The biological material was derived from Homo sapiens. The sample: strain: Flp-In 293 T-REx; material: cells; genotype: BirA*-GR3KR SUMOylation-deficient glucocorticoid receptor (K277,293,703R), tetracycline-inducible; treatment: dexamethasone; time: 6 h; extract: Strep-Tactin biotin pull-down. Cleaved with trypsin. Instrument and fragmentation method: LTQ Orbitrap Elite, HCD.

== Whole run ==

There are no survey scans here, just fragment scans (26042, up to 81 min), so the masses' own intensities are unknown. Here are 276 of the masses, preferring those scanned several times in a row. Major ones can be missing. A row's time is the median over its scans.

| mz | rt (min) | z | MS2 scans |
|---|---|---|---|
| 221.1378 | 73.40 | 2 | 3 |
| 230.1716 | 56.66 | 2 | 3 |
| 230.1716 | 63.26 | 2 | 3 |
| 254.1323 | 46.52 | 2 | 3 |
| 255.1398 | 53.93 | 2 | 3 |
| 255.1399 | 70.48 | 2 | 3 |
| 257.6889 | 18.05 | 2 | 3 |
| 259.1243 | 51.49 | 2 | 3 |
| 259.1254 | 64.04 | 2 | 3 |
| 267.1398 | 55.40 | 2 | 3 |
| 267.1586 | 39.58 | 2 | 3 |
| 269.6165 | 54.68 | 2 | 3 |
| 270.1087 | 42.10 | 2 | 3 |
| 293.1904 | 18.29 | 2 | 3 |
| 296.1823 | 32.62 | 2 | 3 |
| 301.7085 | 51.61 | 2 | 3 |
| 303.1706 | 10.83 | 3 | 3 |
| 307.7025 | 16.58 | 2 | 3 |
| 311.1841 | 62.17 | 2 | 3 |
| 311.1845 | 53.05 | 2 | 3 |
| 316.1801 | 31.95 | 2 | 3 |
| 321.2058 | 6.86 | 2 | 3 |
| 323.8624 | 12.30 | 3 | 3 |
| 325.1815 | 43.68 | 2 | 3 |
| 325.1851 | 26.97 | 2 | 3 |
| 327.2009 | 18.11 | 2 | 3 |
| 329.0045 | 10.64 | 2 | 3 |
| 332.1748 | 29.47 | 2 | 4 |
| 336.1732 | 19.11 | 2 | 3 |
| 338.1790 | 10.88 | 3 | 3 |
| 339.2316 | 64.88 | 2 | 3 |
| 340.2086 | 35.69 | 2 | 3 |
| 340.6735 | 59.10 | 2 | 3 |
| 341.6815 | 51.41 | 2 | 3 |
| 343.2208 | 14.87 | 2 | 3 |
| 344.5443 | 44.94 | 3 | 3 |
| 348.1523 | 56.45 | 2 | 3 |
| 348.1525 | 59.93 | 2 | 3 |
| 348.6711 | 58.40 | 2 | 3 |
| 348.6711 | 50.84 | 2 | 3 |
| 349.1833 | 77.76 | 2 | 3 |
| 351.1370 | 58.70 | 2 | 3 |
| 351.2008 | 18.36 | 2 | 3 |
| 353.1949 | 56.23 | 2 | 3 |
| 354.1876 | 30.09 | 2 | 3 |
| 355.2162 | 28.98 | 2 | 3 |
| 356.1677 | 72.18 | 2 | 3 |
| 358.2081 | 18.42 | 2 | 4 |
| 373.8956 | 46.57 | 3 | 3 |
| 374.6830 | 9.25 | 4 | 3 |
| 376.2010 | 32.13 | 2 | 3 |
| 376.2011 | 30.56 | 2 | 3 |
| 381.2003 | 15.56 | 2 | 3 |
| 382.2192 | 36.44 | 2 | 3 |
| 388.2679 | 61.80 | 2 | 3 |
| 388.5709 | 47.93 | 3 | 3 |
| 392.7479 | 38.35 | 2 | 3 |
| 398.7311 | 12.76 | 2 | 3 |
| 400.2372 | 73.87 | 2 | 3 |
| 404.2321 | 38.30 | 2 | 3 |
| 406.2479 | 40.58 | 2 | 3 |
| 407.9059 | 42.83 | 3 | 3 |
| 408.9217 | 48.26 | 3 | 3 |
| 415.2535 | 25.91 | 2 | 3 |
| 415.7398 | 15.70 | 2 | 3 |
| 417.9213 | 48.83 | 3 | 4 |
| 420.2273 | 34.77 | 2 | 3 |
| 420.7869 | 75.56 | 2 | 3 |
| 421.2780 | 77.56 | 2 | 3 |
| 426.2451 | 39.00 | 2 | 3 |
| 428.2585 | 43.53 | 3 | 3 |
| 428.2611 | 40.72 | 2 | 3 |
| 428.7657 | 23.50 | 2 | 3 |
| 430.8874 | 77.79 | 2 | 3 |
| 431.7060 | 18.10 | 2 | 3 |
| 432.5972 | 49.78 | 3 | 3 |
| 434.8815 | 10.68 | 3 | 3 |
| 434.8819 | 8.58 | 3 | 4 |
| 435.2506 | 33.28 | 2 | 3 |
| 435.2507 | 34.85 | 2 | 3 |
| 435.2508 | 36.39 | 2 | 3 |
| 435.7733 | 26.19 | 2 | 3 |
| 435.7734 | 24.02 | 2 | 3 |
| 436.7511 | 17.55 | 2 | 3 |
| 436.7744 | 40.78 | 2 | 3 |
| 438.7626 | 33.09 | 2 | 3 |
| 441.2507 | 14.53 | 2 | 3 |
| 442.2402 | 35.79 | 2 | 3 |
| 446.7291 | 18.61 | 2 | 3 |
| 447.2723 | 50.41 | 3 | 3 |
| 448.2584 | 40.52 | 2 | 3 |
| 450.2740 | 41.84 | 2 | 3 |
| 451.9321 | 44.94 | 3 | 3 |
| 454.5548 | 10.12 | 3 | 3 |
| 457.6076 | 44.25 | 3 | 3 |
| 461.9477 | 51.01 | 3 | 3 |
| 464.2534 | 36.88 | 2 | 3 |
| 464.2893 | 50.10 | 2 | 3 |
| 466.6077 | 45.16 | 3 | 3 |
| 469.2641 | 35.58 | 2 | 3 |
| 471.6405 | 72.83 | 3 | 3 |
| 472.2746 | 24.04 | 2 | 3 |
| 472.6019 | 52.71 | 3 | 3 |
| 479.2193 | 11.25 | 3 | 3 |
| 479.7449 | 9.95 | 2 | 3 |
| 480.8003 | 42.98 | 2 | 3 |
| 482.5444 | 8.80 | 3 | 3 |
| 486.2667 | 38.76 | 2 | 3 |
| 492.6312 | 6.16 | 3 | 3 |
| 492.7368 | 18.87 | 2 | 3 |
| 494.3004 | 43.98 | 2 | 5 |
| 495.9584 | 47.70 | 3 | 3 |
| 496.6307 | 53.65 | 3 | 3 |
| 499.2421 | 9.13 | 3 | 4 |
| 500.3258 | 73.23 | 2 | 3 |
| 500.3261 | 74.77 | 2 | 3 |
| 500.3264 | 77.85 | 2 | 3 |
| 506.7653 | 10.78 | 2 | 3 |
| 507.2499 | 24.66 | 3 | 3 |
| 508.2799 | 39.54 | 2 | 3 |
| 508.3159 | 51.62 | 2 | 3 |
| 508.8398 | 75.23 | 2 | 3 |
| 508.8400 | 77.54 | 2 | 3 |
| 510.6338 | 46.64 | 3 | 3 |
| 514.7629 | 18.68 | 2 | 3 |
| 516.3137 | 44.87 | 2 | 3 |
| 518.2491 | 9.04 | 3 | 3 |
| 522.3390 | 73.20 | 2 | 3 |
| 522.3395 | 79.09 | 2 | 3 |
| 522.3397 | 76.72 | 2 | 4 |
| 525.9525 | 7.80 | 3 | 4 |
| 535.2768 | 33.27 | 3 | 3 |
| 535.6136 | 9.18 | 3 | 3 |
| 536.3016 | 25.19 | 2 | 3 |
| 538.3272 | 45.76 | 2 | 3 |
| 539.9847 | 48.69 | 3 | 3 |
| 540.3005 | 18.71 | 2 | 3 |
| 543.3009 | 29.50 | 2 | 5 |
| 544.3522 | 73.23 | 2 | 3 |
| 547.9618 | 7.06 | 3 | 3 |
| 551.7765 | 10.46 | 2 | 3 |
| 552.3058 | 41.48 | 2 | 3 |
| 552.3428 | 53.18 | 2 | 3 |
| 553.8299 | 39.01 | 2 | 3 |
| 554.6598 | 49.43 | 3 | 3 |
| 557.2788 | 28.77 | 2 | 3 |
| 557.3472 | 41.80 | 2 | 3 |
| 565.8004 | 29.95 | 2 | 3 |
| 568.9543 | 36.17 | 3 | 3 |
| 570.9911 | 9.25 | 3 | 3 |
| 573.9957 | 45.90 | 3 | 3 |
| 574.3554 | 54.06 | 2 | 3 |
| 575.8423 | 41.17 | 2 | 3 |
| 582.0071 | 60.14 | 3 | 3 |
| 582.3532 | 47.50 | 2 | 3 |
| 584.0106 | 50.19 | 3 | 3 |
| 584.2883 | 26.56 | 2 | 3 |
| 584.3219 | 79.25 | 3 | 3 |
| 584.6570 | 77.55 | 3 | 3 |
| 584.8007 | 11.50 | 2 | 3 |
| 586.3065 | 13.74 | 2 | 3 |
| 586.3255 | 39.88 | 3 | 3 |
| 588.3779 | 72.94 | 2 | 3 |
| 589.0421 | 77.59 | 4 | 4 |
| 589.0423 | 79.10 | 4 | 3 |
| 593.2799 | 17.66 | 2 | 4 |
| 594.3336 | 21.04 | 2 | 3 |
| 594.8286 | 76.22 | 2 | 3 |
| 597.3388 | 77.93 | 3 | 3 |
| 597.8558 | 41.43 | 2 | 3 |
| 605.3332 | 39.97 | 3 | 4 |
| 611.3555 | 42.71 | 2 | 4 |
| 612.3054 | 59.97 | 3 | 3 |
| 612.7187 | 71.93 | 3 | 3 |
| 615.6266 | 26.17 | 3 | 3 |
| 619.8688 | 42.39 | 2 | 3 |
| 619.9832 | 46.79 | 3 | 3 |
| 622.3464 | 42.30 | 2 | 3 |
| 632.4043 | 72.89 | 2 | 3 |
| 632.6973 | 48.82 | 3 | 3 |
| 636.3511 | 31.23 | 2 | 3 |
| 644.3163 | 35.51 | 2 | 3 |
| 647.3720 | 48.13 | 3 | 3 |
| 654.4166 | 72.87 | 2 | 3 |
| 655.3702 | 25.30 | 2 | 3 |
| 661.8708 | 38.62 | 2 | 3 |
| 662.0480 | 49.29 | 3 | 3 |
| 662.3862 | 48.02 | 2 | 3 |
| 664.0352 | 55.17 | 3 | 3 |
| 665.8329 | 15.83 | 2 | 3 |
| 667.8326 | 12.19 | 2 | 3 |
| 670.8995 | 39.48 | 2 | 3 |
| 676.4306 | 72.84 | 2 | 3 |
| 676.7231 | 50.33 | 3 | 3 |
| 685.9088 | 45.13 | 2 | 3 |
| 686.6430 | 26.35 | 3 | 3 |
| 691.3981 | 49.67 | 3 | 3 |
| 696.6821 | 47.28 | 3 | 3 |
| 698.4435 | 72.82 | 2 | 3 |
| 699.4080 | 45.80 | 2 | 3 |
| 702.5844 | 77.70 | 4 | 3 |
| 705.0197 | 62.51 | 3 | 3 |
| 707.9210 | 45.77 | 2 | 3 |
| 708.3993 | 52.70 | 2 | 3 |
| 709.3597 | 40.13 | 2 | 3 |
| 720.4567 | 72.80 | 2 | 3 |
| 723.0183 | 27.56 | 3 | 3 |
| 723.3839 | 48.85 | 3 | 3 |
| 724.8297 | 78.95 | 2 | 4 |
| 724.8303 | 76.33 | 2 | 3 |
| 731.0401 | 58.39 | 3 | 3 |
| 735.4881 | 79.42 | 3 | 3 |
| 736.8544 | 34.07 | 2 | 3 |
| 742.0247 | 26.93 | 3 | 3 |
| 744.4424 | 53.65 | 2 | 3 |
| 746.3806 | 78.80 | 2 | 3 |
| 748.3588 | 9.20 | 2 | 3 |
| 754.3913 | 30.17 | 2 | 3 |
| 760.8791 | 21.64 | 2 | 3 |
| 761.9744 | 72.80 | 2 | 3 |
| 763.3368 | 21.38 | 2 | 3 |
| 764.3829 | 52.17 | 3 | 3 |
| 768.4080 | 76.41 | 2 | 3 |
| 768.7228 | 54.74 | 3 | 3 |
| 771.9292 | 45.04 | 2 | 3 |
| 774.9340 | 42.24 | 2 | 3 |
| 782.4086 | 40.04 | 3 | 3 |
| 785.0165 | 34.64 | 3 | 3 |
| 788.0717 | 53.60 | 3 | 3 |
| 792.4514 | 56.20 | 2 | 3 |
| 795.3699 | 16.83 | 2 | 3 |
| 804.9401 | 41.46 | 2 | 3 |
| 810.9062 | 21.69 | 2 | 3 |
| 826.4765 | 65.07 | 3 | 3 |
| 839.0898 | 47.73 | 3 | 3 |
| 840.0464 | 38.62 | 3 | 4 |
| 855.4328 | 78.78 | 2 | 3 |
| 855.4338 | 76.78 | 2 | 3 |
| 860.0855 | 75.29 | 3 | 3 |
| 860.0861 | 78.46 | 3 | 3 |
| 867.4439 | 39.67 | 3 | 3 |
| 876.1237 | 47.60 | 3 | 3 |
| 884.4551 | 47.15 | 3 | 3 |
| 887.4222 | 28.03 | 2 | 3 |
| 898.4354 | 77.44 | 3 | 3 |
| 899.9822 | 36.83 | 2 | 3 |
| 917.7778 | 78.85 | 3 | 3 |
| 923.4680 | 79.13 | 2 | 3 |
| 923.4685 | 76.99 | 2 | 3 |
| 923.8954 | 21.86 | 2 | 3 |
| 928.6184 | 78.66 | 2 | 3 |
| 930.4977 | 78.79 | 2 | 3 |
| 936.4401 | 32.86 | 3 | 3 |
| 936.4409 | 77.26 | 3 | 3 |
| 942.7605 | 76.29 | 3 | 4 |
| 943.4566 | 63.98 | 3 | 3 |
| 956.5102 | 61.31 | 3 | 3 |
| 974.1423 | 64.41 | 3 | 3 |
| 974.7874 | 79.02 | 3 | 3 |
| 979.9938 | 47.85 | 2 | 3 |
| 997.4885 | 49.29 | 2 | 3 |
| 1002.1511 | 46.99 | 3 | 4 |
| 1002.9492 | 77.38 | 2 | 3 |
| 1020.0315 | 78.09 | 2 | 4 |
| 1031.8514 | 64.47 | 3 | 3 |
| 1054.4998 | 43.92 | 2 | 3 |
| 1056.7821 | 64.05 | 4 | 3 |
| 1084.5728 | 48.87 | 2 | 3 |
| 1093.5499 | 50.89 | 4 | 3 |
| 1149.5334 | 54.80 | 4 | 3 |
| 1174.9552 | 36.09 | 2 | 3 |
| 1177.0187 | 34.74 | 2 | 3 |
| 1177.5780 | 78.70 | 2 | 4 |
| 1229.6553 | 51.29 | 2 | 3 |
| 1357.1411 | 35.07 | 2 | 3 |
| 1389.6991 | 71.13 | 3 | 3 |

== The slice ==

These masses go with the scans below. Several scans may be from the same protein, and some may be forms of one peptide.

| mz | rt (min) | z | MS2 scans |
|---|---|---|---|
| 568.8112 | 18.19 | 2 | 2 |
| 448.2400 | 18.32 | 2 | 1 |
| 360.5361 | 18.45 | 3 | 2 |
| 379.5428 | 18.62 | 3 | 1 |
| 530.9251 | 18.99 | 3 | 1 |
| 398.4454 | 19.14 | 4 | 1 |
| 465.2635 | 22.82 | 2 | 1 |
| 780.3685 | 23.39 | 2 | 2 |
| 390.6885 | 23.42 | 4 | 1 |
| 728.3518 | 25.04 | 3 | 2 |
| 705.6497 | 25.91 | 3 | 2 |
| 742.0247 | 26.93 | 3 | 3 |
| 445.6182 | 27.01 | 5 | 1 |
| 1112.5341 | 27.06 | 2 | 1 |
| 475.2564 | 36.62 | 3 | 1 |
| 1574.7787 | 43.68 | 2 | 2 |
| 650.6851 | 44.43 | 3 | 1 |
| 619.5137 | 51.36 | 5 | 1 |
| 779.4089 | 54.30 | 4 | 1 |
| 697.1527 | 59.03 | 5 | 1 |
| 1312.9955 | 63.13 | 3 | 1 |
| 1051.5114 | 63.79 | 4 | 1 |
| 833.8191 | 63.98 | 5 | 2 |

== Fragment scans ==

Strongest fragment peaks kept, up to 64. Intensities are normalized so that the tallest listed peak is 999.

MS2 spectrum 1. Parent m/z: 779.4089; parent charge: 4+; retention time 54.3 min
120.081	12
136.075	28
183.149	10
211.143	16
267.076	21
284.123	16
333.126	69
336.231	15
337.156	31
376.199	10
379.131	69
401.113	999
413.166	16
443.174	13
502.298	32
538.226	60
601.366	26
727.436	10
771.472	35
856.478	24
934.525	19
Proposed peptide: (+57.02)-KLDVTIEPSEEPLFPADELYGIVGANLK [35%]; else something else [65%]
From: Methylcrotonoyl-CoA carboxylase beta chain, mitochondrial (MCCC2, Q9HCC0), if the peptide is right
Assignments:
y8	771.472
y5	502.298
immonium Y	136.075
y6	601.366
b7	856.478
immonium F	120.081
b6	727.436

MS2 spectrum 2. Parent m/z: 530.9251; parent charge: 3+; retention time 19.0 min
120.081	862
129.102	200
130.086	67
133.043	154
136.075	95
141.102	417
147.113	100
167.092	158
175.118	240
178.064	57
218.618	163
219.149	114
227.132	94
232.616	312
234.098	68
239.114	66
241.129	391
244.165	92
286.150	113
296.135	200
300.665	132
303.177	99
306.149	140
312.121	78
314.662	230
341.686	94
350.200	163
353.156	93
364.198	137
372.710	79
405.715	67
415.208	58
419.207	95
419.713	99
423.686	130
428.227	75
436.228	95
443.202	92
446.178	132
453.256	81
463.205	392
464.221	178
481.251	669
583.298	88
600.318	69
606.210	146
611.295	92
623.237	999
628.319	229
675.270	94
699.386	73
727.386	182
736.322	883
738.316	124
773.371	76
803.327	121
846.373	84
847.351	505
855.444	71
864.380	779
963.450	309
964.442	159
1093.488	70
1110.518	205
Proposed peptide: (+57.02)-KGTHFVQLC(+57.02)C(+57.02)QR [55%]; else KGTH(+57.02)FVQLC(+57.02)C(+57.02)QR [15%]; else something else [30%]
From: Methylcrotonoyl-CoA carboxylase beta chain, mitochondrial (MCCC2, Q9HCC0), if the peptide is right
Assignments for the first candidate:
y4	623.237
y5	736.322
immonium F	120.081
y6	864.380
b4	481.251
y6-NH3	847.351
y3	463.205
b4^2+	241.129
b4-NH3^2+	232.616
y7	963.450
y1	175.118
b5^2+	314.662
b5	628.319
y8	1110.518
internal-GTH	296.135
b6	727.386
b4-NH3	464.221
immonium C(cam)	133.043
y4-NH3	606.210
b5-NH3^2+	306.149
b6^2+	364.198
y3-NH3	446.178
y2-NH3	286.150
y2	303.177
b7-NH3^2+	419.713
b5-NH3	611.295
internal-GTHF	443.202
a4	453.256
y4^2+	312.121
b7^2+	428.227
b7	855.444
y8-NH3	1093.488
internal-TH	239.114

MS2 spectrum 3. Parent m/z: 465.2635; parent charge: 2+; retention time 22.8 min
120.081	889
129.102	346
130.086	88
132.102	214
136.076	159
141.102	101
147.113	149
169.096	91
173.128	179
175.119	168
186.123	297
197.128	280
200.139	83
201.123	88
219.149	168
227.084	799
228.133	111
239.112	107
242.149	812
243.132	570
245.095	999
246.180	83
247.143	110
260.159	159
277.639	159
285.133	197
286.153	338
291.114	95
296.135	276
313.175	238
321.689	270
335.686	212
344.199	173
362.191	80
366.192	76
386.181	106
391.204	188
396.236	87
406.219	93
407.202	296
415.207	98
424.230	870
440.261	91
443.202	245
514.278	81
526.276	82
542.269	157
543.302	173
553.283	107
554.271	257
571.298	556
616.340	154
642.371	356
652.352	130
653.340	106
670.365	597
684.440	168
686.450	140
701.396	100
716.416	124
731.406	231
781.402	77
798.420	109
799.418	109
Proposed peptide: KGTHFVQL [98%]
From: Methylcrotonoyl-CoA carboxylase beta chain, mitochondrial (MCCC2, Q9HCC0)
Assignments:
immonium F	120.081
b4	424.230
y2-H2O	242.149
b6	670.365
y2-NH3	243.132
b5	571.298
a6	642.371
b5^2+	286.153
b2	186.123
b4-NH3	407.202
internal-GTH	296.135
b5-NH3	554.271
internal-GTHF	443.202
y1	132.102
b6^2+	335.686
internal-HF	285.133
b7-NH3^2+	391.204
a5	543.302
internal-FV-CO	219.149
b5-NH3^2+	277.639
y2	260.159
b6-H2O	652.352
internal-VQ	228.133
internal-FV	247.143
b7 13C	799.418
b7	798.420
b5-H2O	553.283
internal-TH	239.112
internal-THF	386.181
b6-NH3	653.340
b4-H2O	406.219
b2-NH3	169.096
a4	396.236
internal-VQ-CO	200.139
b7-NH3	781.402

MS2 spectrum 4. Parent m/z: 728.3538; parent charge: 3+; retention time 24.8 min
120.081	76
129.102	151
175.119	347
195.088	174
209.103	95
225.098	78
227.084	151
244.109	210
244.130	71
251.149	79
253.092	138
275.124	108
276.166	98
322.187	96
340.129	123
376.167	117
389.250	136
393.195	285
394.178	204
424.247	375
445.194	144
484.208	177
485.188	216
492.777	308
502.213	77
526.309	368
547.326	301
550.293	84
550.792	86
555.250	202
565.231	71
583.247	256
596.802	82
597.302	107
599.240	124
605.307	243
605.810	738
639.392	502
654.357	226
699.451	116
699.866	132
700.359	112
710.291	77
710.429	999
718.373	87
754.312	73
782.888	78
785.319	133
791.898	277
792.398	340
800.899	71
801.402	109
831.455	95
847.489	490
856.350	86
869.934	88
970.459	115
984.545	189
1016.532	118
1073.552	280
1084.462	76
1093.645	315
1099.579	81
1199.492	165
Proposed peptide: SGVSDHW(+15.99)ALDDHHALHLTR [90%]
From: Methylcrotonoyl-CoA carboxylase beta chain, mitochondrial (MCCC2, Q9HCC0)
Assignments:
y6	710.429
y5	639.392
y7	847.489
y7^2+	424.247
y4	526.309
y1	175.119
y13-H2O^2+ 13C	792.398
y8^2+	492.777
y13-H2O^2+	791.898
b6	583.247
a6	555.250
y8	984.545
b11	1199.492
internal-DH	253.092
y3	389.250
b7	785.319
y12^2+	699.866
y16^2+	970.459
y13^2+ 13C	801.402
internal-HH	275.124
y2	276.166
internal-HAL	322.187
internal-HA	209.103
b8	856.350
y9^2+ 13C	550.792
y9^2+	550.293
y9	1099.579
internal-LH	251.149
internal-DH-CO	225.098
b10	1084.462
b3	244.130
y13^2+	800.899
b6-H2O	565.231

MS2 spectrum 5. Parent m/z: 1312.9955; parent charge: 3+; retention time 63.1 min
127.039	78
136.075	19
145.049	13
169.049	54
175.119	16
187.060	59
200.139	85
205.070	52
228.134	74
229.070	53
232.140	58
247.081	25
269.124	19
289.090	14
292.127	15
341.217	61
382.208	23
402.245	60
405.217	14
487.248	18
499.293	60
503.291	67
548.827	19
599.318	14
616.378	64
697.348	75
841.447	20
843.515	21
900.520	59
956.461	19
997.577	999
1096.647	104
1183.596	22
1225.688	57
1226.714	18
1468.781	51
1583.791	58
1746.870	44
Proposed peptide: NLIDPGSPFLELSQFAGYQLYDNEEVPGGGIITGIGR [90%]
From: Methylcrotonoyl-CoA carboxylase beta chain, mitochondrial (MCCC2, Q9HCC0)
Assignments:
y11	997.577
y12	1096.647
a2	200.139
b7	697.348
b2	228.134
y5	503.291
y6	616.378
b3	341.217
y11^2+	499.293
y4	402.245
y10	900.520
y2	232.140
y16	1583.791
y13	1225.688
y15	1468.781
y17	1746.870
internal-PGGGI	382.208
b11	1183.596
internal-PGGG	269.124
y12^2+	548.827
immonium Y	136.075
y1	175.119
internal-YQ	292.127
internal-PGSPFL	599.318

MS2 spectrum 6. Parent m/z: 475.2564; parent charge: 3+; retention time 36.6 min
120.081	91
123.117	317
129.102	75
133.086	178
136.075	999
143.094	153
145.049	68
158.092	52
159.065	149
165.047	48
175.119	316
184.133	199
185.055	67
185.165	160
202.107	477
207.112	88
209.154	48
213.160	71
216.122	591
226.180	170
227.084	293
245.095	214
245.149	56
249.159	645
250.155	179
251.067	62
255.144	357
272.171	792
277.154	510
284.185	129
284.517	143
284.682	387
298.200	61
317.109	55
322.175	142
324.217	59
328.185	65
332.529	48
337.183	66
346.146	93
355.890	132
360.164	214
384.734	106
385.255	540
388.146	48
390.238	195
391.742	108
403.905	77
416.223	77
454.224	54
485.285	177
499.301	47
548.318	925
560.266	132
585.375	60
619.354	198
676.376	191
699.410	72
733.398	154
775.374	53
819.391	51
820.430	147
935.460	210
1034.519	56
Proposed peptide: IYLVDSGGAYLPR [99%]
From: Methylcrotonoyl-CoA carboxylase beta chain, mitochondrial (MCCC2, Q9HCC0)
Assignments:
immonium Y	136.075
y4	548.318
y2	272.171
a2	249.159
y3	385.255
b2	277.154
y2-NH3	255.144
y1	175.119
y9	935.460
y5	619.354
b3	390.238
y6	676.376
internal-LV-CO	185.165
y7	733.398
y8	820.430
internal-LV	213.160
internal-LVD	328.185
y10	1034.519
internal-DSGG	317.109
y1-NH3	158.092

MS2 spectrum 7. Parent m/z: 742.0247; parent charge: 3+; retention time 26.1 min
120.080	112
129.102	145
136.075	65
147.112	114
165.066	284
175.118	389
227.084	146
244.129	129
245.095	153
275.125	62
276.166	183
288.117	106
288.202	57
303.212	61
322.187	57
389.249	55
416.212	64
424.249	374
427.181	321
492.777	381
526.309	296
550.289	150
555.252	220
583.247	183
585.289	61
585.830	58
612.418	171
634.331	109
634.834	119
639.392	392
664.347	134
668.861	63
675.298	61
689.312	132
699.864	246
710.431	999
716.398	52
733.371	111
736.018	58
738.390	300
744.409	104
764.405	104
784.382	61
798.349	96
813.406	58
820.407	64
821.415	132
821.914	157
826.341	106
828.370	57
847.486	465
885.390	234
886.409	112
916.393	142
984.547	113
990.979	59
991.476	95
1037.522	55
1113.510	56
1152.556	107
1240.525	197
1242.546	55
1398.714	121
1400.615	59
Proposed peptide: unknown

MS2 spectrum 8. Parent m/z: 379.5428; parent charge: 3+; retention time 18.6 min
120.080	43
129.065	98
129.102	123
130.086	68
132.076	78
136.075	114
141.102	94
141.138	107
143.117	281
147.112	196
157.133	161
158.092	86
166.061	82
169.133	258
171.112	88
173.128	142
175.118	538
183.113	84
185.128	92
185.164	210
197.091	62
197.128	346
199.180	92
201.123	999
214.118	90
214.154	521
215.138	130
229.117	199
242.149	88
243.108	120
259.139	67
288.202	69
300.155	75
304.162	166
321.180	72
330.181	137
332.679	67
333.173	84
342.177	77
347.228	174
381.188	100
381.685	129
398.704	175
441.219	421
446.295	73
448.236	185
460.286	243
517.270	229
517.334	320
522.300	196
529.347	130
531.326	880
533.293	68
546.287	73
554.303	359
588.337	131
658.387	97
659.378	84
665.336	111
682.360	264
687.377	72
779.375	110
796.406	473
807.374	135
Proposed peptide: (+57.02)-ALVNQLHER [65%]; else something else [35%]
From: Methylcrotonoyl-CoA carboxylase beta chain, mitochondrial (MCCC2, Q9HCC0), if the peptide is right
Assignments:
y1	175.118
a2	214.154
y6	796.406
y3	441.219
y4	554.303
y5	682.360
y7^2+	448.236
y6^2+	398.704
y2	304.162
y5-NH3	665.336
y6-NH3	779.375
b1	129.065
b2	242.149
y1-NH3	158.092
y5-NH3^2+	333.173
internal-VNQ	342.177
y5-H2O^2+	332.679

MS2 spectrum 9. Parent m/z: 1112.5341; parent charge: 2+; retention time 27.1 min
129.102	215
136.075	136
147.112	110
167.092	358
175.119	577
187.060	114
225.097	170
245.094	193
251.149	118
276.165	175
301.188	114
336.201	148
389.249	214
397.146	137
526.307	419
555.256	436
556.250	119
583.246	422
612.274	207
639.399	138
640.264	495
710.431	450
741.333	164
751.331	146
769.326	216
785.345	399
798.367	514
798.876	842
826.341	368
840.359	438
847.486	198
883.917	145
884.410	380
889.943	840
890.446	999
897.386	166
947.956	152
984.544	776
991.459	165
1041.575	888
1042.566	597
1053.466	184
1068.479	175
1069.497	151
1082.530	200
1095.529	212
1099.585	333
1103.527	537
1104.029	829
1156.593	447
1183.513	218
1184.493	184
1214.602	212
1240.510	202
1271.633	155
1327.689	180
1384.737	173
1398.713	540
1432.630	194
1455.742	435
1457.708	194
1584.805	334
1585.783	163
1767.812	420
Relative to scan 4, the neutral mass is about 41.01 Da heavier. Shared peaks include scan 4's y2, y3, y4, y5, y6, y7, y8 and y9. Shifted by that mass: scan 4's b7 to 826.341, b11 to 1240.510.
Proposed peptide: SGVSDH(+57.02)WALDDHHALHLTR [70%]; else something else [30%]
From: Methylcrotonoyl-CoA carboxylase beta chain, mitochondrial (MCCC2, Q9HCC0), if the peptide is right
Assignments:
y14^2+ 13C	890.446
y14^2+	889.943
prec-NH3^2+	1104.029
y8	984.544
y1	175.119
y12	1398.713
prec-H2O^2+	1103.527
b6	640.264
y6	710.431
y4	526.307
b7	826.341
y13	1584.805
y9	1099.585
y3	389.249
y10	1214.602
a6	612.274
b11	1240.510
y9-NH3	1082.530
y7	847.486
y11	1327.689
y2	276.165
b8	897.386
y5	639.399
internal-SDH(+57.02)	397.146

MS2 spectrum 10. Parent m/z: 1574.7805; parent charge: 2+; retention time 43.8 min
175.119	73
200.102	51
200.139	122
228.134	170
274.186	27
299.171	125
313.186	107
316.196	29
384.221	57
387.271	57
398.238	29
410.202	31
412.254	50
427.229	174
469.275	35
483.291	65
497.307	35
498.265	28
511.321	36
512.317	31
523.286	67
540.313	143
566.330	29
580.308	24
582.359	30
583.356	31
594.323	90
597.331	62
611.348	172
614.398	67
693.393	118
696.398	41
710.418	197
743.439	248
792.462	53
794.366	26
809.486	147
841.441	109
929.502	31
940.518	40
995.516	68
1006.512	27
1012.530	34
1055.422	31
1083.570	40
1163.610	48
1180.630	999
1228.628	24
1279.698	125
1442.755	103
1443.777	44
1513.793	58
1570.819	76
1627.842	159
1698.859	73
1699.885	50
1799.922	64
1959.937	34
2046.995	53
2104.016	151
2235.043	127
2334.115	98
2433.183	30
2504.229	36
Proposed peptide: not identified

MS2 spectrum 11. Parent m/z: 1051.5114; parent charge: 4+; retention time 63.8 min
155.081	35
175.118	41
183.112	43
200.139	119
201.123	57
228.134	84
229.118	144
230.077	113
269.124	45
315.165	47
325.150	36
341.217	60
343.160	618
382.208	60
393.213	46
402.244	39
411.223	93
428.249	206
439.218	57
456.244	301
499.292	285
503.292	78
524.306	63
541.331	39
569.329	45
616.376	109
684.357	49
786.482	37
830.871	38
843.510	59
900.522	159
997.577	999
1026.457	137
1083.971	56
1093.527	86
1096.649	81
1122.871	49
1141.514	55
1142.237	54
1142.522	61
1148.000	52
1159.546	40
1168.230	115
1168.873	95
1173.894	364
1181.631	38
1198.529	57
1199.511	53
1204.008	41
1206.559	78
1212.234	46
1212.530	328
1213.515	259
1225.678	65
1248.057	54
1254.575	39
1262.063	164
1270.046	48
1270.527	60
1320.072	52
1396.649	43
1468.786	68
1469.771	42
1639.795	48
Proposed peptide: IDNLIDPGSPFLELSQFAGYQLYDNEEVPGGGIITGIGR with a calcium ion in place of two protons (+37.947 Da) (unlocalised) [40%]; else something else [60%]
From: Methylcrotonoyl-CoA carboxylase beta chain, mitochondrial (MCCC2, Q9HCC0), if the peptide is right
Assignments:
y11	997.577
b3	343.160
b4	456.244
y11^2+	499.292
a4	428.249
y10	900.522
b2	229.118
internal-NL-CO	200.139
internal-DN	230.077
y6	616.376
internal-NL	228.134
y12	1096.649
y5	503.292
y13	1225.678
internal-NLI	341.217
internal-PGGGI	382.208
y9	843.510
a2	201.123
b4-NH3	439.218
b6	684.357
y30^2+	1639.795
a3	315.165
internal-PGGG	269.124
b5	569.329
y26^2+	1396.649
y1	175.118
a5	541.331
y4	402.244
y8	786.482
b3-H2O	325.150
internal-PG	155.081

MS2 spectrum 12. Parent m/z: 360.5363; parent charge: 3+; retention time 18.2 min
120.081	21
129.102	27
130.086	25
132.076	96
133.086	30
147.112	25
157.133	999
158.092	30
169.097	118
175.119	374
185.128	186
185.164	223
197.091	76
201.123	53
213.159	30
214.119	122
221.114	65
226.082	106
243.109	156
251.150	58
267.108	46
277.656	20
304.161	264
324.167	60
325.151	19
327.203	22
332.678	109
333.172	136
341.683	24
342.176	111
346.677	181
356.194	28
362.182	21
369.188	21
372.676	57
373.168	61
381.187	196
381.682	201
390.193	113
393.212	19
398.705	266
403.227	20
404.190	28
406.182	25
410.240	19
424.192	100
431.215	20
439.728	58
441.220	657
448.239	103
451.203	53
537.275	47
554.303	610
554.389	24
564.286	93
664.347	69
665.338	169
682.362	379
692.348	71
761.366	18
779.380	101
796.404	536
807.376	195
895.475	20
Proposed peptide: ALVNQLHER [99%]
From: Methylcrotonoyl-CoA carboxylase beta chain, mitochondrial (MCCC2, Q9HCC0)
Assignments:
a2	157.133
y3	441.220
y4	554.303
y6	796.404
y5	682.362
y1	175.119
y6^2+	398.705
y2	304.161
internal-LV-CO	185.164
b2	185.128
y5-NH3	665.338
internal-NQ	243.109
y5-NH3^2+	333.172
internal-VN	214.119
y6-NH3^2+	390.193
internal-VNQ	342.176
y5-H2O^2+	332.678
y7^2+	448.239
y6-NH3	779.380
y3-NH3	424.192
y5-H2O	664.347
y3^2+	221.114
y7-NH3^2+	439.728
internal-LH	251.150
y4-NH3	537.275
internal-HE	267.108
internal-LV	213.159
y1-NH3	158.092
internal-NQL	356.194
y5^2+	341.683
internal-LVN	327.203
y7	895.475
y4^2+	277.656

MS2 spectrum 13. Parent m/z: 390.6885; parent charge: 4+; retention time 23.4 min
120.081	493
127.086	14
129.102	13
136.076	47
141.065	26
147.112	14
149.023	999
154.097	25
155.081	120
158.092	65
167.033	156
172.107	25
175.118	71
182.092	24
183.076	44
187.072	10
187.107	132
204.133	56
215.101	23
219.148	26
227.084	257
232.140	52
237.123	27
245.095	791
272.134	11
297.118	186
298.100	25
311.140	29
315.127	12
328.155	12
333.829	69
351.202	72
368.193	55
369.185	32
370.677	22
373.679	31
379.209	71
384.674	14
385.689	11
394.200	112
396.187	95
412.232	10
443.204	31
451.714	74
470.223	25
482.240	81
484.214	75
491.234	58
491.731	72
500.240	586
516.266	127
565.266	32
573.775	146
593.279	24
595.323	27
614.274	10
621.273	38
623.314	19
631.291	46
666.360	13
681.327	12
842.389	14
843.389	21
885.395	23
Proposed peptide: QADVFPDRDHFGR [99%]
From: Methylcrotonoyl-CoA carboxylase beta chain, mitochondrial (MCCC2, Q9HCC0)
Assignments:
y8^2+	500.240
immonium F	120.081
b3-H2O	297.118
y9^2+	573.775
internal-DV-CO	187.107
y4	516.266
y6^2+	394.200
b4-H2O	396.187
internal-PDRD	484.214
y7^2+	451.714
y8-NH3^2+	491.731
y3	379.209
y1	175.118
y8^3+	333.829
y1-NH3	158.092
y8-H2O^2+	491.234
y2	232.140
y5	631.291
b2-NH3	183.076
internal-PDRDH	621.273
y9-NH3^2+	565.266
internal-PDR	369.185
y7-NH3^2+	443.204
b3-NH3	298.100
a2	172.107
b2-H2O	182.092
internal-DV	215.101
y7-NH3	885.395
b3	315.127
y6-NH3^2+	385.689
internal-DR	272.134
internal-AD	187.072

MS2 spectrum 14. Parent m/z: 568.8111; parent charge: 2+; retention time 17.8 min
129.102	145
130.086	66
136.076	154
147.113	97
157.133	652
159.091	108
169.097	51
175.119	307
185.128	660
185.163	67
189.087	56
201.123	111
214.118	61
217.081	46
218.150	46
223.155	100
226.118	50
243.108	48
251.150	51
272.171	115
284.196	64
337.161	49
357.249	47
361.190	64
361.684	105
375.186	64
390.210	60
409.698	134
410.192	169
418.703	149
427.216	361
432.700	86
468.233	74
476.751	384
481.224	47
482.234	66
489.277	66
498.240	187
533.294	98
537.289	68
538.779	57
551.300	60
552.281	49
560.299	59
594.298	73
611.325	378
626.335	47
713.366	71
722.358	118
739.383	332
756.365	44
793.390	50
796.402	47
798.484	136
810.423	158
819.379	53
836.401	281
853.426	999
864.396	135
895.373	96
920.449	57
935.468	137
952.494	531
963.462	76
Against scan 12, this peptide measures about 57.02 Da heavier. The peaks in common include scan 12's b2 and y1. Shifted by that mass, divided by the ion's charge: scan 12's y3 to 498.240, y4 to 611.325, y5 to 739.383, y6 to 853.426, y6^2+ to 427.216.
Proposed peptide: ALVNQLH(+57.02)ER [65%]; else ALVNQLHE(+57.02)R [5%]; else something else [30%]
From: Methylcrotonoyl-CoA carboxylase beta chain, mitochondrial (MCCC2, Q9HCC0), if the peptide is right
Assignments for the first candidate:
y6	853.426
b2	185.128
a2	157.133
y7	952.494
y7^2+	476.751
y4	611.325
y6^2+	427.216
y5	739.383
y1	175.119
y6-NH3	836.401
y3	498.240
y6-NH3^2+	418.703
y7-NH3	935.468
y5-NH3	722.358
y5-NH3^2+	361.684
y8^2+	533.294
y7-NH3^2+	468.233
y4-NH3	594.298
y5-H2O^2+	361.190
b3	284.196
internal-VN	214.118
prec-NH3^2+	560.299
internal-NQ	243.108

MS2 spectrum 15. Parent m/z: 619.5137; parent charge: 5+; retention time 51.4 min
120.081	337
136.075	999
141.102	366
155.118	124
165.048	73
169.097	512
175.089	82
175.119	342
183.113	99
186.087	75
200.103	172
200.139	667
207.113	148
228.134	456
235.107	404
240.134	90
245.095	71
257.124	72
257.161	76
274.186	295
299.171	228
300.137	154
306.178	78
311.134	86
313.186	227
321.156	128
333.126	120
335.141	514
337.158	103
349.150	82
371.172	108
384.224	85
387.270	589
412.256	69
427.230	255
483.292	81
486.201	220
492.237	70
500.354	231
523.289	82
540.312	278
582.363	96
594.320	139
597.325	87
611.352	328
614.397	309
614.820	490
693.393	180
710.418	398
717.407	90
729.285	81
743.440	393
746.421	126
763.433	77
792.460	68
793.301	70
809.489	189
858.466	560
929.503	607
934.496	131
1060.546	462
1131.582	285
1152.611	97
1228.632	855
Proposed peptide: NIAQIAVVMGSC(+57.02)TAGGAYVPAMADENIIVR with an M+2 precursor [99%]
From: Methylcrotonoyl-CoA carboxylase beta chain, mitochondrial (MCCC2, Q9HCC0)
Assignments:
immonium Y	136.075
y11	1228.632
a2	200.139
y8	929.503
y3	387.270
y7	858.466
internal-PA	169.097
y11^2+	614.820
y9	1060.546
b2	228.134
internal-AY	235.107
b7	710.418
y6	743.440
internal-PA-CO	141.102
y1	175.119
b6	611.352
y5	614.397
y2	274.186
y10	1131.582
b5	540.312
b4	427.230
y4	500.354
b3	299.171
internal-IAQ	313.186
internal-PAMAD	486.201
b8	809.489
b7-NH3	693.393
internal-AQ	200.103
internal-PAM	300.137
internal-AY-CO	207.113
b6-NH3	594.320
internal-PAMA	371.172
internal-AQIA	384.224
internal-GGAY	349.150
b5-NH3	523.289
y2-NH3	257.161
internal-AGG	186.087
internal-AGGA	257.124
internal-QIAV	412.256
b8-NH3	792.460

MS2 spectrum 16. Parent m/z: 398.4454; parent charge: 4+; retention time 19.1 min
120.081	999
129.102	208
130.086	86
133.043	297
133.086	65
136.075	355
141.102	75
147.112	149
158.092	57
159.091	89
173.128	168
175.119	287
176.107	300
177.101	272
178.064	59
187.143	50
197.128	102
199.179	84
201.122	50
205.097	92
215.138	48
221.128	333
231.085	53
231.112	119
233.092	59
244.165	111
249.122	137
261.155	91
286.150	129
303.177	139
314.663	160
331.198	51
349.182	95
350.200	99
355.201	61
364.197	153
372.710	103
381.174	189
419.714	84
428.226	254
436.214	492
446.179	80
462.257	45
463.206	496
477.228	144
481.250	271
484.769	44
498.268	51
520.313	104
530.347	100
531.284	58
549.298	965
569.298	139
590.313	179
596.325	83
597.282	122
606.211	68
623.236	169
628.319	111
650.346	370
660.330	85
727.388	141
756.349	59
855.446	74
Proposed peptide: KGTH(+57.02)FVQLC(+57.02)C(+57.02)QR [60%]; else (+57.02)-KGTHFVQLC(+57.02)C(+57.02)QR [10%]; else something else [30%]
From: Methylcrotonoyl-CoA carboxylase beta chain, mitochondrial (MCCC2, Q9HCC0), if the peptide is right
Assignments for the first candidate:
immonium F	120.081
y3	463.206
immonium C(cam)	133.043
y1	175.119
b4	481.250
b7^2+	428.226
y4	623.236
b5^2+	314.663
b6^2+	364.197
b6	727.388
y2	303.177
y2-NH3	286.150
b5	628.319
b7-NH3^2+	419.714
y3-NH3	446.179
b7	855.446
y4-NH3	606.211
y1-NH3	158.092
b8^2+	484.769

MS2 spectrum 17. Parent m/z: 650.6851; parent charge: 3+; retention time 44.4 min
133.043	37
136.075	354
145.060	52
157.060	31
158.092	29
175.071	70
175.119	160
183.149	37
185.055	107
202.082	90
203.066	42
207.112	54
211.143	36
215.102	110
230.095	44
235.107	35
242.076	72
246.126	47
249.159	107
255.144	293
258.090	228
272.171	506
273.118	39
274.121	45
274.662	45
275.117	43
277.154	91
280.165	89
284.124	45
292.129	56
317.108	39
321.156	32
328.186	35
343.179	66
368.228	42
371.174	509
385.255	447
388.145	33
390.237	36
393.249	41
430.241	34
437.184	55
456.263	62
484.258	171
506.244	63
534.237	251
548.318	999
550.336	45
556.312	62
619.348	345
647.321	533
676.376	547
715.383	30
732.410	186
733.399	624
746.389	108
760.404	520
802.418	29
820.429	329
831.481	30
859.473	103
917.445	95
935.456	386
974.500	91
Relative to scan 6, the neutral mass is about 526.29 Da heavier. Shared peaks include scan 6's y1, y2, y3, y4, y6, y7, y8 and y9.
Proposed peptide: RLPC(+57.02)IYLVDSGGAYLPR [90%]
From: Methylcrotonoyl-CoA carboxylase beta chain, mitochondrial (MCCC2, Q9HCC0)
Assignments:
y4	548.318
y7	733.399
y6	676.376
y12-NH3^2+	647.321
internal-LPC(+57.02)	371.174
y2	272.171
y3	385.255
y9	935.456
immonium Y	136.075
y8	820.429
y2-NH3	255.144
internal-PC(+57.02)IY	534.237
internal-PC(+57.02)	258.090
internal-LPC(+57.02)I	484.258
y1	175.119
internal-VD	215.102
internal-PC(+57.02)IYLV	746.389
internal-IY-CO	249.159
internal-DS-H2O	185.055
y9-H2O	917.445
internal-IY	277.154
internal-SGG	202.082
internal-DS-CO	175.071
internal-GAY	292.129
internal-C(+57.02)IY	437.184
internal-AY-CO	207.112
internal-SG	145.060
internal-C(+57.02)I-CO	246.126
internal-C(+57.02)I	274.121
y4^2+	274.662
internal-PC(+57.02)-CO	230.095
y3-NH3	368.228
internal-DS	203.066
internal-SGGA	273.118
internal-DSGG	317.108
immonium C(cam)	133.043
internal-LP-CO	183.149
internal-IYL	390.237
internal-LP	211.143
internal-AY	235.107
internal-LVD	328.186
y1-NH3	158.092
y8-H2O	802.418

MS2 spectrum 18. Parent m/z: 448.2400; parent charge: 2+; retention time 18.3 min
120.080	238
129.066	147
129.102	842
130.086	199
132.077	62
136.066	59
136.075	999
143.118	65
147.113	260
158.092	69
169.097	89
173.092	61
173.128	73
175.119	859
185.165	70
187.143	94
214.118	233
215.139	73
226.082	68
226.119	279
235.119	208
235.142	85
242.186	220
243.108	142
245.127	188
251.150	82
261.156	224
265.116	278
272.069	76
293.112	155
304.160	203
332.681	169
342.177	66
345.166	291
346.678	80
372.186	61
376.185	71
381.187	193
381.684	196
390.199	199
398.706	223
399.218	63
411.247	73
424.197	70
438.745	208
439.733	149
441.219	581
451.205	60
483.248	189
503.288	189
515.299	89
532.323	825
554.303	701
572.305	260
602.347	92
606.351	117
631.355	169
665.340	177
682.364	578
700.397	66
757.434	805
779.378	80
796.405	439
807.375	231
Compared with scan 12, this peptide measures about 184.12 Da lighter. The peaks in common include that scan's y1, y2, y3, y4, y5, y6 and y6^2+.
Proposed peptide: VNQLHER [99%]
From: Methylcrotonoyl-CoA carboxylase beta chain, mitochondrial (MCCC2, Q9HCC0)
Assignments:
y1	175.119
y4	554.303
y3	441.219
y5	682.364
y6	796.405
b2	214.118
y6^2+	398.706
y2	304.160
y5-NH3	665.340
y5-H2O^2+	332.681
y6-NH3	779.378
y3-NH3	424.197
y1-NH3	158.092
b3	342.177

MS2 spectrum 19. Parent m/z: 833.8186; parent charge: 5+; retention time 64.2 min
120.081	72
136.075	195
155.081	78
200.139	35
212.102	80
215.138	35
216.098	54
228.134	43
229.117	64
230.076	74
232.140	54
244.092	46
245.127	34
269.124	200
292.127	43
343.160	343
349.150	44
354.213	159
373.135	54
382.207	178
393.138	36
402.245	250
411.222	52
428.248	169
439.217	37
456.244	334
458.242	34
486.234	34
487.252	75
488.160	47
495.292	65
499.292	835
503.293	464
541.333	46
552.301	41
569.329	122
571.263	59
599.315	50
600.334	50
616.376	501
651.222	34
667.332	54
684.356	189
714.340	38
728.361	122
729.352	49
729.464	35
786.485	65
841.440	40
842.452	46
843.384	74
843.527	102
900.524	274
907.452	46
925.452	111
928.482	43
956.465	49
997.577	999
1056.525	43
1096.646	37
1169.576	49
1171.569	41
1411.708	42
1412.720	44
Relative to scan 5, this peptide measures about 228.09 Da heavier. Shared peaks include that scan's y2, y4, y5, y6, y10, y11, y11^2+ and y12. Shifted by that mass: that scan's b11 to 1411.708 (b13 here).
Proposed peptide: IDNLIDPGSPFLELSQFAGYQLYDNEEVPGGGIITGIGR [90%]
From: Methylcrotonoyl-CoA carboxylase beta chain, mitochondrial (MCCC2, Q9HCC0)
Assignments:
y11	997.577
y11^2+	499.292
y6	616.376
y5	503.293
b3	343.160
b4	456.244
y10	900.524
y4	402.245
internal-PGGG	269.124
immonium Y	136.075
b6	684.356
internal-PGGGI	382.207
a4	428.248
b5	569.329
internal-PGG	212.102
internal-PG	155.081
internal-PFLE	487.252
internal-DN	230.076
immonium F	120.081
internal-PGGGII	495.292
y8	786.485
b2	229.117
y2	232.140
internal-SQ	216.098
b6-NH3	667.332
internal-NEE	373.135
internal-PFLEL	600.334
internal-PGSPFL	599.315
b11	1169.576
internal-DNEE	488.160
internal-NE	244.092
b9-H2O	907.452
a5	541.333
b13 13C	1412.720
internal-GYQ	349.150
internal-NL	228.134
internal-YQ	292.127
b13	1411.708
b5-NH3	552.301
y12	1096.646
b4-NH3	439.217
internal-YDN	393.138
internal-NL-CO	200.139
internal-IT	215.138
y7	729.464
internal-PGSPF	486.234
internal-PF	245.127

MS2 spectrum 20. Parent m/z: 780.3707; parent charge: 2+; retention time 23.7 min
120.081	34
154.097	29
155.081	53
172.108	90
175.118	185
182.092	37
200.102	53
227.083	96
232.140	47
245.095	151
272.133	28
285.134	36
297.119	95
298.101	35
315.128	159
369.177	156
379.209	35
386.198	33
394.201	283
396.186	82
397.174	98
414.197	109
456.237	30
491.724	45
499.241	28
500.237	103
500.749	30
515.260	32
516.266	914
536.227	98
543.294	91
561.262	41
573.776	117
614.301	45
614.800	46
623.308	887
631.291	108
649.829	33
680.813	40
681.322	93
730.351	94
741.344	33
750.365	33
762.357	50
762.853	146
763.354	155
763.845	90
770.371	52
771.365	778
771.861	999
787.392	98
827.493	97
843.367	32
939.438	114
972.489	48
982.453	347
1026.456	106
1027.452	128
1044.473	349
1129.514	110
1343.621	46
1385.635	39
Same neutral mass as scan 13, in a different charge state and at about the same time. The peaks in common include that scan's y1, y2, y3, y4, y5, y6^2+, y8^2+ and y9^2+.
Proposed peptide: QADVFPDRDHFGR [99%]
From: Methylcrotonoyl-CoA carboxylase beta chain, mitochondrial (MCCC2, Q9HCC0)
Assignments:
prec-NH3^2+	771.861
y4	516.266
y10^2+	623.308
prec-H2O^2+	771.365
b9	1044.473
y8-NH3	982.453
y6^2+	394.201
y1	175.118
b3	315.128
b9-NH3	1027.452
y9^2+	573.776
y9-NH3	1129.514
b4	414.197
y5	631.291
b9-H2O	1026.456
y8^2+	500.237
y6	787.392
b4-NH3	397.174
b3-H2O	297.119
a2	172.108
b4-H2O	396.186
b2	200.102
y6-NH3	770.371
y2	232.140
y10-NH3^2+	614.800
y11-NH3	1343.621
y10-H2O^2+	614.301
y8-NH3^2+	491.724
b5	561.262
y11^2+	680.813
b12	1385.635
b2-H2O	182.092
internal-HF	285.134
b3-NH3	298.101
y3	379.209
immonium F	120.081
y4-NH3	499.241
internal-DR	272.133

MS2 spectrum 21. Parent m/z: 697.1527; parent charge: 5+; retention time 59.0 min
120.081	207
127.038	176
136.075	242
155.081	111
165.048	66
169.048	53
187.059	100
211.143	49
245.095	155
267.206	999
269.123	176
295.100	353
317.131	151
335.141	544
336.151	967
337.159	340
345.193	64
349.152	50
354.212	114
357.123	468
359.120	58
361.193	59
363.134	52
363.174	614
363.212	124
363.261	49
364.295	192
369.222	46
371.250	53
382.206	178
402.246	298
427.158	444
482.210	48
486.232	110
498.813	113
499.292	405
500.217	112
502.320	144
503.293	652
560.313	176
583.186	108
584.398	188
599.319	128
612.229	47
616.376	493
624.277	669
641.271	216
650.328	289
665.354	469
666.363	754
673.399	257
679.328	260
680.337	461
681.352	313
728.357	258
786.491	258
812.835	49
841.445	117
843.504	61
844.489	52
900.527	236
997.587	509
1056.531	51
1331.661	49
Compared with scan 5, the neutral mass is about 455.24 Da lighter. The peaks in common include that scan's y4, y5, y6, y10 and y11^2+. Shifted by that mass: scan 5's b11 to 728.357 (b7 here).
Proposed peptide: PGSPFLELSQFAGYQLYDNEEVPGGGIITGIGR [90%]
From: Methylcrotonoyl-CoA carboxylase beta chain, mitochondrial (MCCC2, Q9HCC0)
Assignments:
y5	503.293
y6	616.376
y11^2+	499.292
y4	402.246
b7	728.357
immonium Y	136.075
y10	900.527
immonium F	120.081
internal-PGGGI	382.206
internal-PGGG	269.123
b6	599.319
b8	841.445
b2	155.081
b5	486.232
y9	843.504
internal-DNE	359.120
b10	1056.531
internal-GYQ	349.152
b13	1331.661

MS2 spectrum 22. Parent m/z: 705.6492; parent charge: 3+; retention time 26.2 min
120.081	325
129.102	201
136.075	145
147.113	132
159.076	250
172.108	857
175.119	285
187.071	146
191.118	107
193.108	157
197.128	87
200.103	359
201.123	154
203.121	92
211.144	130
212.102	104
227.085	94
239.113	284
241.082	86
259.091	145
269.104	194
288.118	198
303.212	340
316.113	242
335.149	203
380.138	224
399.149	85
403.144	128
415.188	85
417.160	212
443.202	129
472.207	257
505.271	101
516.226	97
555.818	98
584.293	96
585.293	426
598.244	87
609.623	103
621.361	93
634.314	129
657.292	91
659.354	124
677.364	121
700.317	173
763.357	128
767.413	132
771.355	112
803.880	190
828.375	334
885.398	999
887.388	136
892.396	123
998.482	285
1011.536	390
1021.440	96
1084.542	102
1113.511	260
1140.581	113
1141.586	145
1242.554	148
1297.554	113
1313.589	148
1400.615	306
Proposed peptide: (+57.02)-AATGEEVSAEDLGGADLHC(+57.02)R [75%]; else something else [25%]
From: Methylcrotonoyl-CoA carboxylase beta chain, mitochondrial (MCCC2, Q9HCC0), if the peptide is right
Assignments:
y8	885.398
a2	172.108
y4	585.293
b2	200.103
y7	828.375
y13	1400.615
y9	998.482
y1	175.119
y10	1113.511
y3	472.207
internal-TG	159.076
internal-GEE	316.113
internal-TGEE	417.160
y2	335.149
internal-TGE	288.118
y5	700.317
y12	1313.589
y11	1242.554
internal-GE	187.071
internal-EE	259.091
y8^2+	443.202
internal-SAED	403.144
y6	771.355
y12^2+	657.292
b6-H2O	598.244
internal-EE-H2O	241.082

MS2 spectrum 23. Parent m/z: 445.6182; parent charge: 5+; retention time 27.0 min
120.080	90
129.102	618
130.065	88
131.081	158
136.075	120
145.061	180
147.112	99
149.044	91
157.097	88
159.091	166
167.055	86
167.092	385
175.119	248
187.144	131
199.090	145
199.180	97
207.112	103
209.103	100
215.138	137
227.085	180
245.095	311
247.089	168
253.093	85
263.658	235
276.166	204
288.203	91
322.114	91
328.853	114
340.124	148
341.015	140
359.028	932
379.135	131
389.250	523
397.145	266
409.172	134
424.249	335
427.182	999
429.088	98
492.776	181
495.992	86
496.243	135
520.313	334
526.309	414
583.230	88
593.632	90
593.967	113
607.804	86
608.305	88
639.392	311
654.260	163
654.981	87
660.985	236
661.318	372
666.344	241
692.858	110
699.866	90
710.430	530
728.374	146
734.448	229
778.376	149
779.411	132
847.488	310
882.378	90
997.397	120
Proposed peptide: SGVSDH(+57.02)WALDDHHALHLTR [40%]; else (+57.02)-SGVSDHWALDDHHALHLTR [15%]; else SGVSDHWALDDH(+57.02)HALHLTR [5%]; else something else [40%]
From: Methylcrotonoyl-CoA carboxylase beta chain, mitochondrial (MCCC2, Q9HCC0), if the peptide is right
Assignments for the first candidate:
y6	710.430
y3	389.250
y4	526.309
y16^3+ 13C	661.318
y7^2+	424.249
y5	639.392
y7	847.488
internal-SDH(+57.02)	397.145
y1	175.119
y16^3+	660.985
y4^2+	263.658
y2	276.166
y8^2+	492.776
b2	145.061
immonium W	159.091
internal-SDH(+57.02)-H2O	379.135
y8^3+	328.853
y14^3+ 13C	593.967
y14^3+	593.632
y12^2+	699.866
y10^2+ 13C	608.305
y10^2+	607.804

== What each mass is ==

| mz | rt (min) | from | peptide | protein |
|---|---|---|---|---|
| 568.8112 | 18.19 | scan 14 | ALVNQLH(+57.02)ER (uncertain) | MCCC2, if the peptide is right |
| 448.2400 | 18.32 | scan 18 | VNQLHER | MCCC2 |
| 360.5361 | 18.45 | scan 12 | ALVNQLHER | MCCC2 |
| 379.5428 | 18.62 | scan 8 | (+57.02)-ALVNQLHER (uncertain) | MCCC2, if the peptide is right |
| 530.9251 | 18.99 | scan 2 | (+57.02)-KGTHFVQLC(+57.02)C(+57.02)QR (uncertain) | MCCC2, if the peptide is right |
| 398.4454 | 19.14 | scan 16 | KGTH(+57.02)FVQLC(+57.02)C(+57.02)QR (uncertain) | MCCC2, if the peptide is right |
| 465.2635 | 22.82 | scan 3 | KGTHFVQL | MCCC2 |
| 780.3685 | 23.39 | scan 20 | QADVFPDRDHFGR | MCCC2 |
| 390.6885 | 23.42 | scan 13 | QADVFPDRDHFGR | MCCC2 |
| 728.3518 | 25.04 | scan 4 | SGVSDHW(+15.99)ALDDHHALHLTR | MCCC2 |
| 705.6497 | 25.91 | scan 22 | (+57.02)-AATGEEVSAEDLGGADLHC(+57.02)R (uncertain) | MCCC2, if the peptide is right |
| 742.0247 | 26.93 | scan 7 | unknown | - |
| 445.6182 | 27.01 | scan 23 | SGVSDH(+57.02)WALDDHHALHLTR (only a guess) | MCCC2, if the peptide is right |
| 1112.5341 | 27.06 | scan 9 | SGVSDH(+57.02)WALDDHHALHLTR (uncertain) | MCCC2, if the peptide is right |
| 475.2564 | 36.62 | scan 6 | IYLVDSGGAYLPR | MCCC2 |
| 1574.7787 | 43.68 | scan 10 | unknown | - |
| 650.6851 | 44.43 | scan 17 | RLPC(+57.02)IYLVDSGGAYLPR | MCCC2 |
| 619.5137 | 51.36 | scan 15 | NIAQIAVVMGSC(+57.02)TAGGAYVPAMADENIIVR with an M+2 precursor | MCCC2 |
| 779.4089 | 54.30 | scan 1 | (+57.02)-KLDVTIEPSEEPLFPADELYGIVGANLK (only a guess) | MCCC2, if the peptide is right |
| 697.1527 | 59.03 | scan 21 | PGSPFLELSQFAGYQLYDNEEVPGGGIITGIGR | MCCC2 |
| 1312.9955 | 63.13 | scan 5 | NLIDPGSPFLELSQFAGYQLYDNEEVPGGGIITGIGR | MCCC2 |
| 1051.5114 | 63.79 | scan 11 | IDNLIDPGSPFLELSQFAGYQLYDNEEVPGGGIITGIGR with a calcium ion in place of two protons (+37.947 Da) (unlocalised) (only a guess) | MCCC2, if the peptide is right |
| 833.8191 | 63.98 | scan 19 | IDNLIDPGSPFLELSQFAGYQLYDNEEVPGGGIITGIGR | MCCC2 |

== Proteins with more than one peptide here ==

- Scans 3, 4, 5, 6, 12, 13, 15, 17, 18, 19, 20 and 21: 11 peptides of Methylcrotonoyl-CoA carboxylase beta chain, mitochondrial (MCCC2, Q9HCC0). These scans cover residues 51-59, 87-125, 164-193, 205-234, 270-288 and 383-390 of its 563 residues. Scans 1, 2, 8, 9, 11, 14, 16, 22 and 23 may belong here too.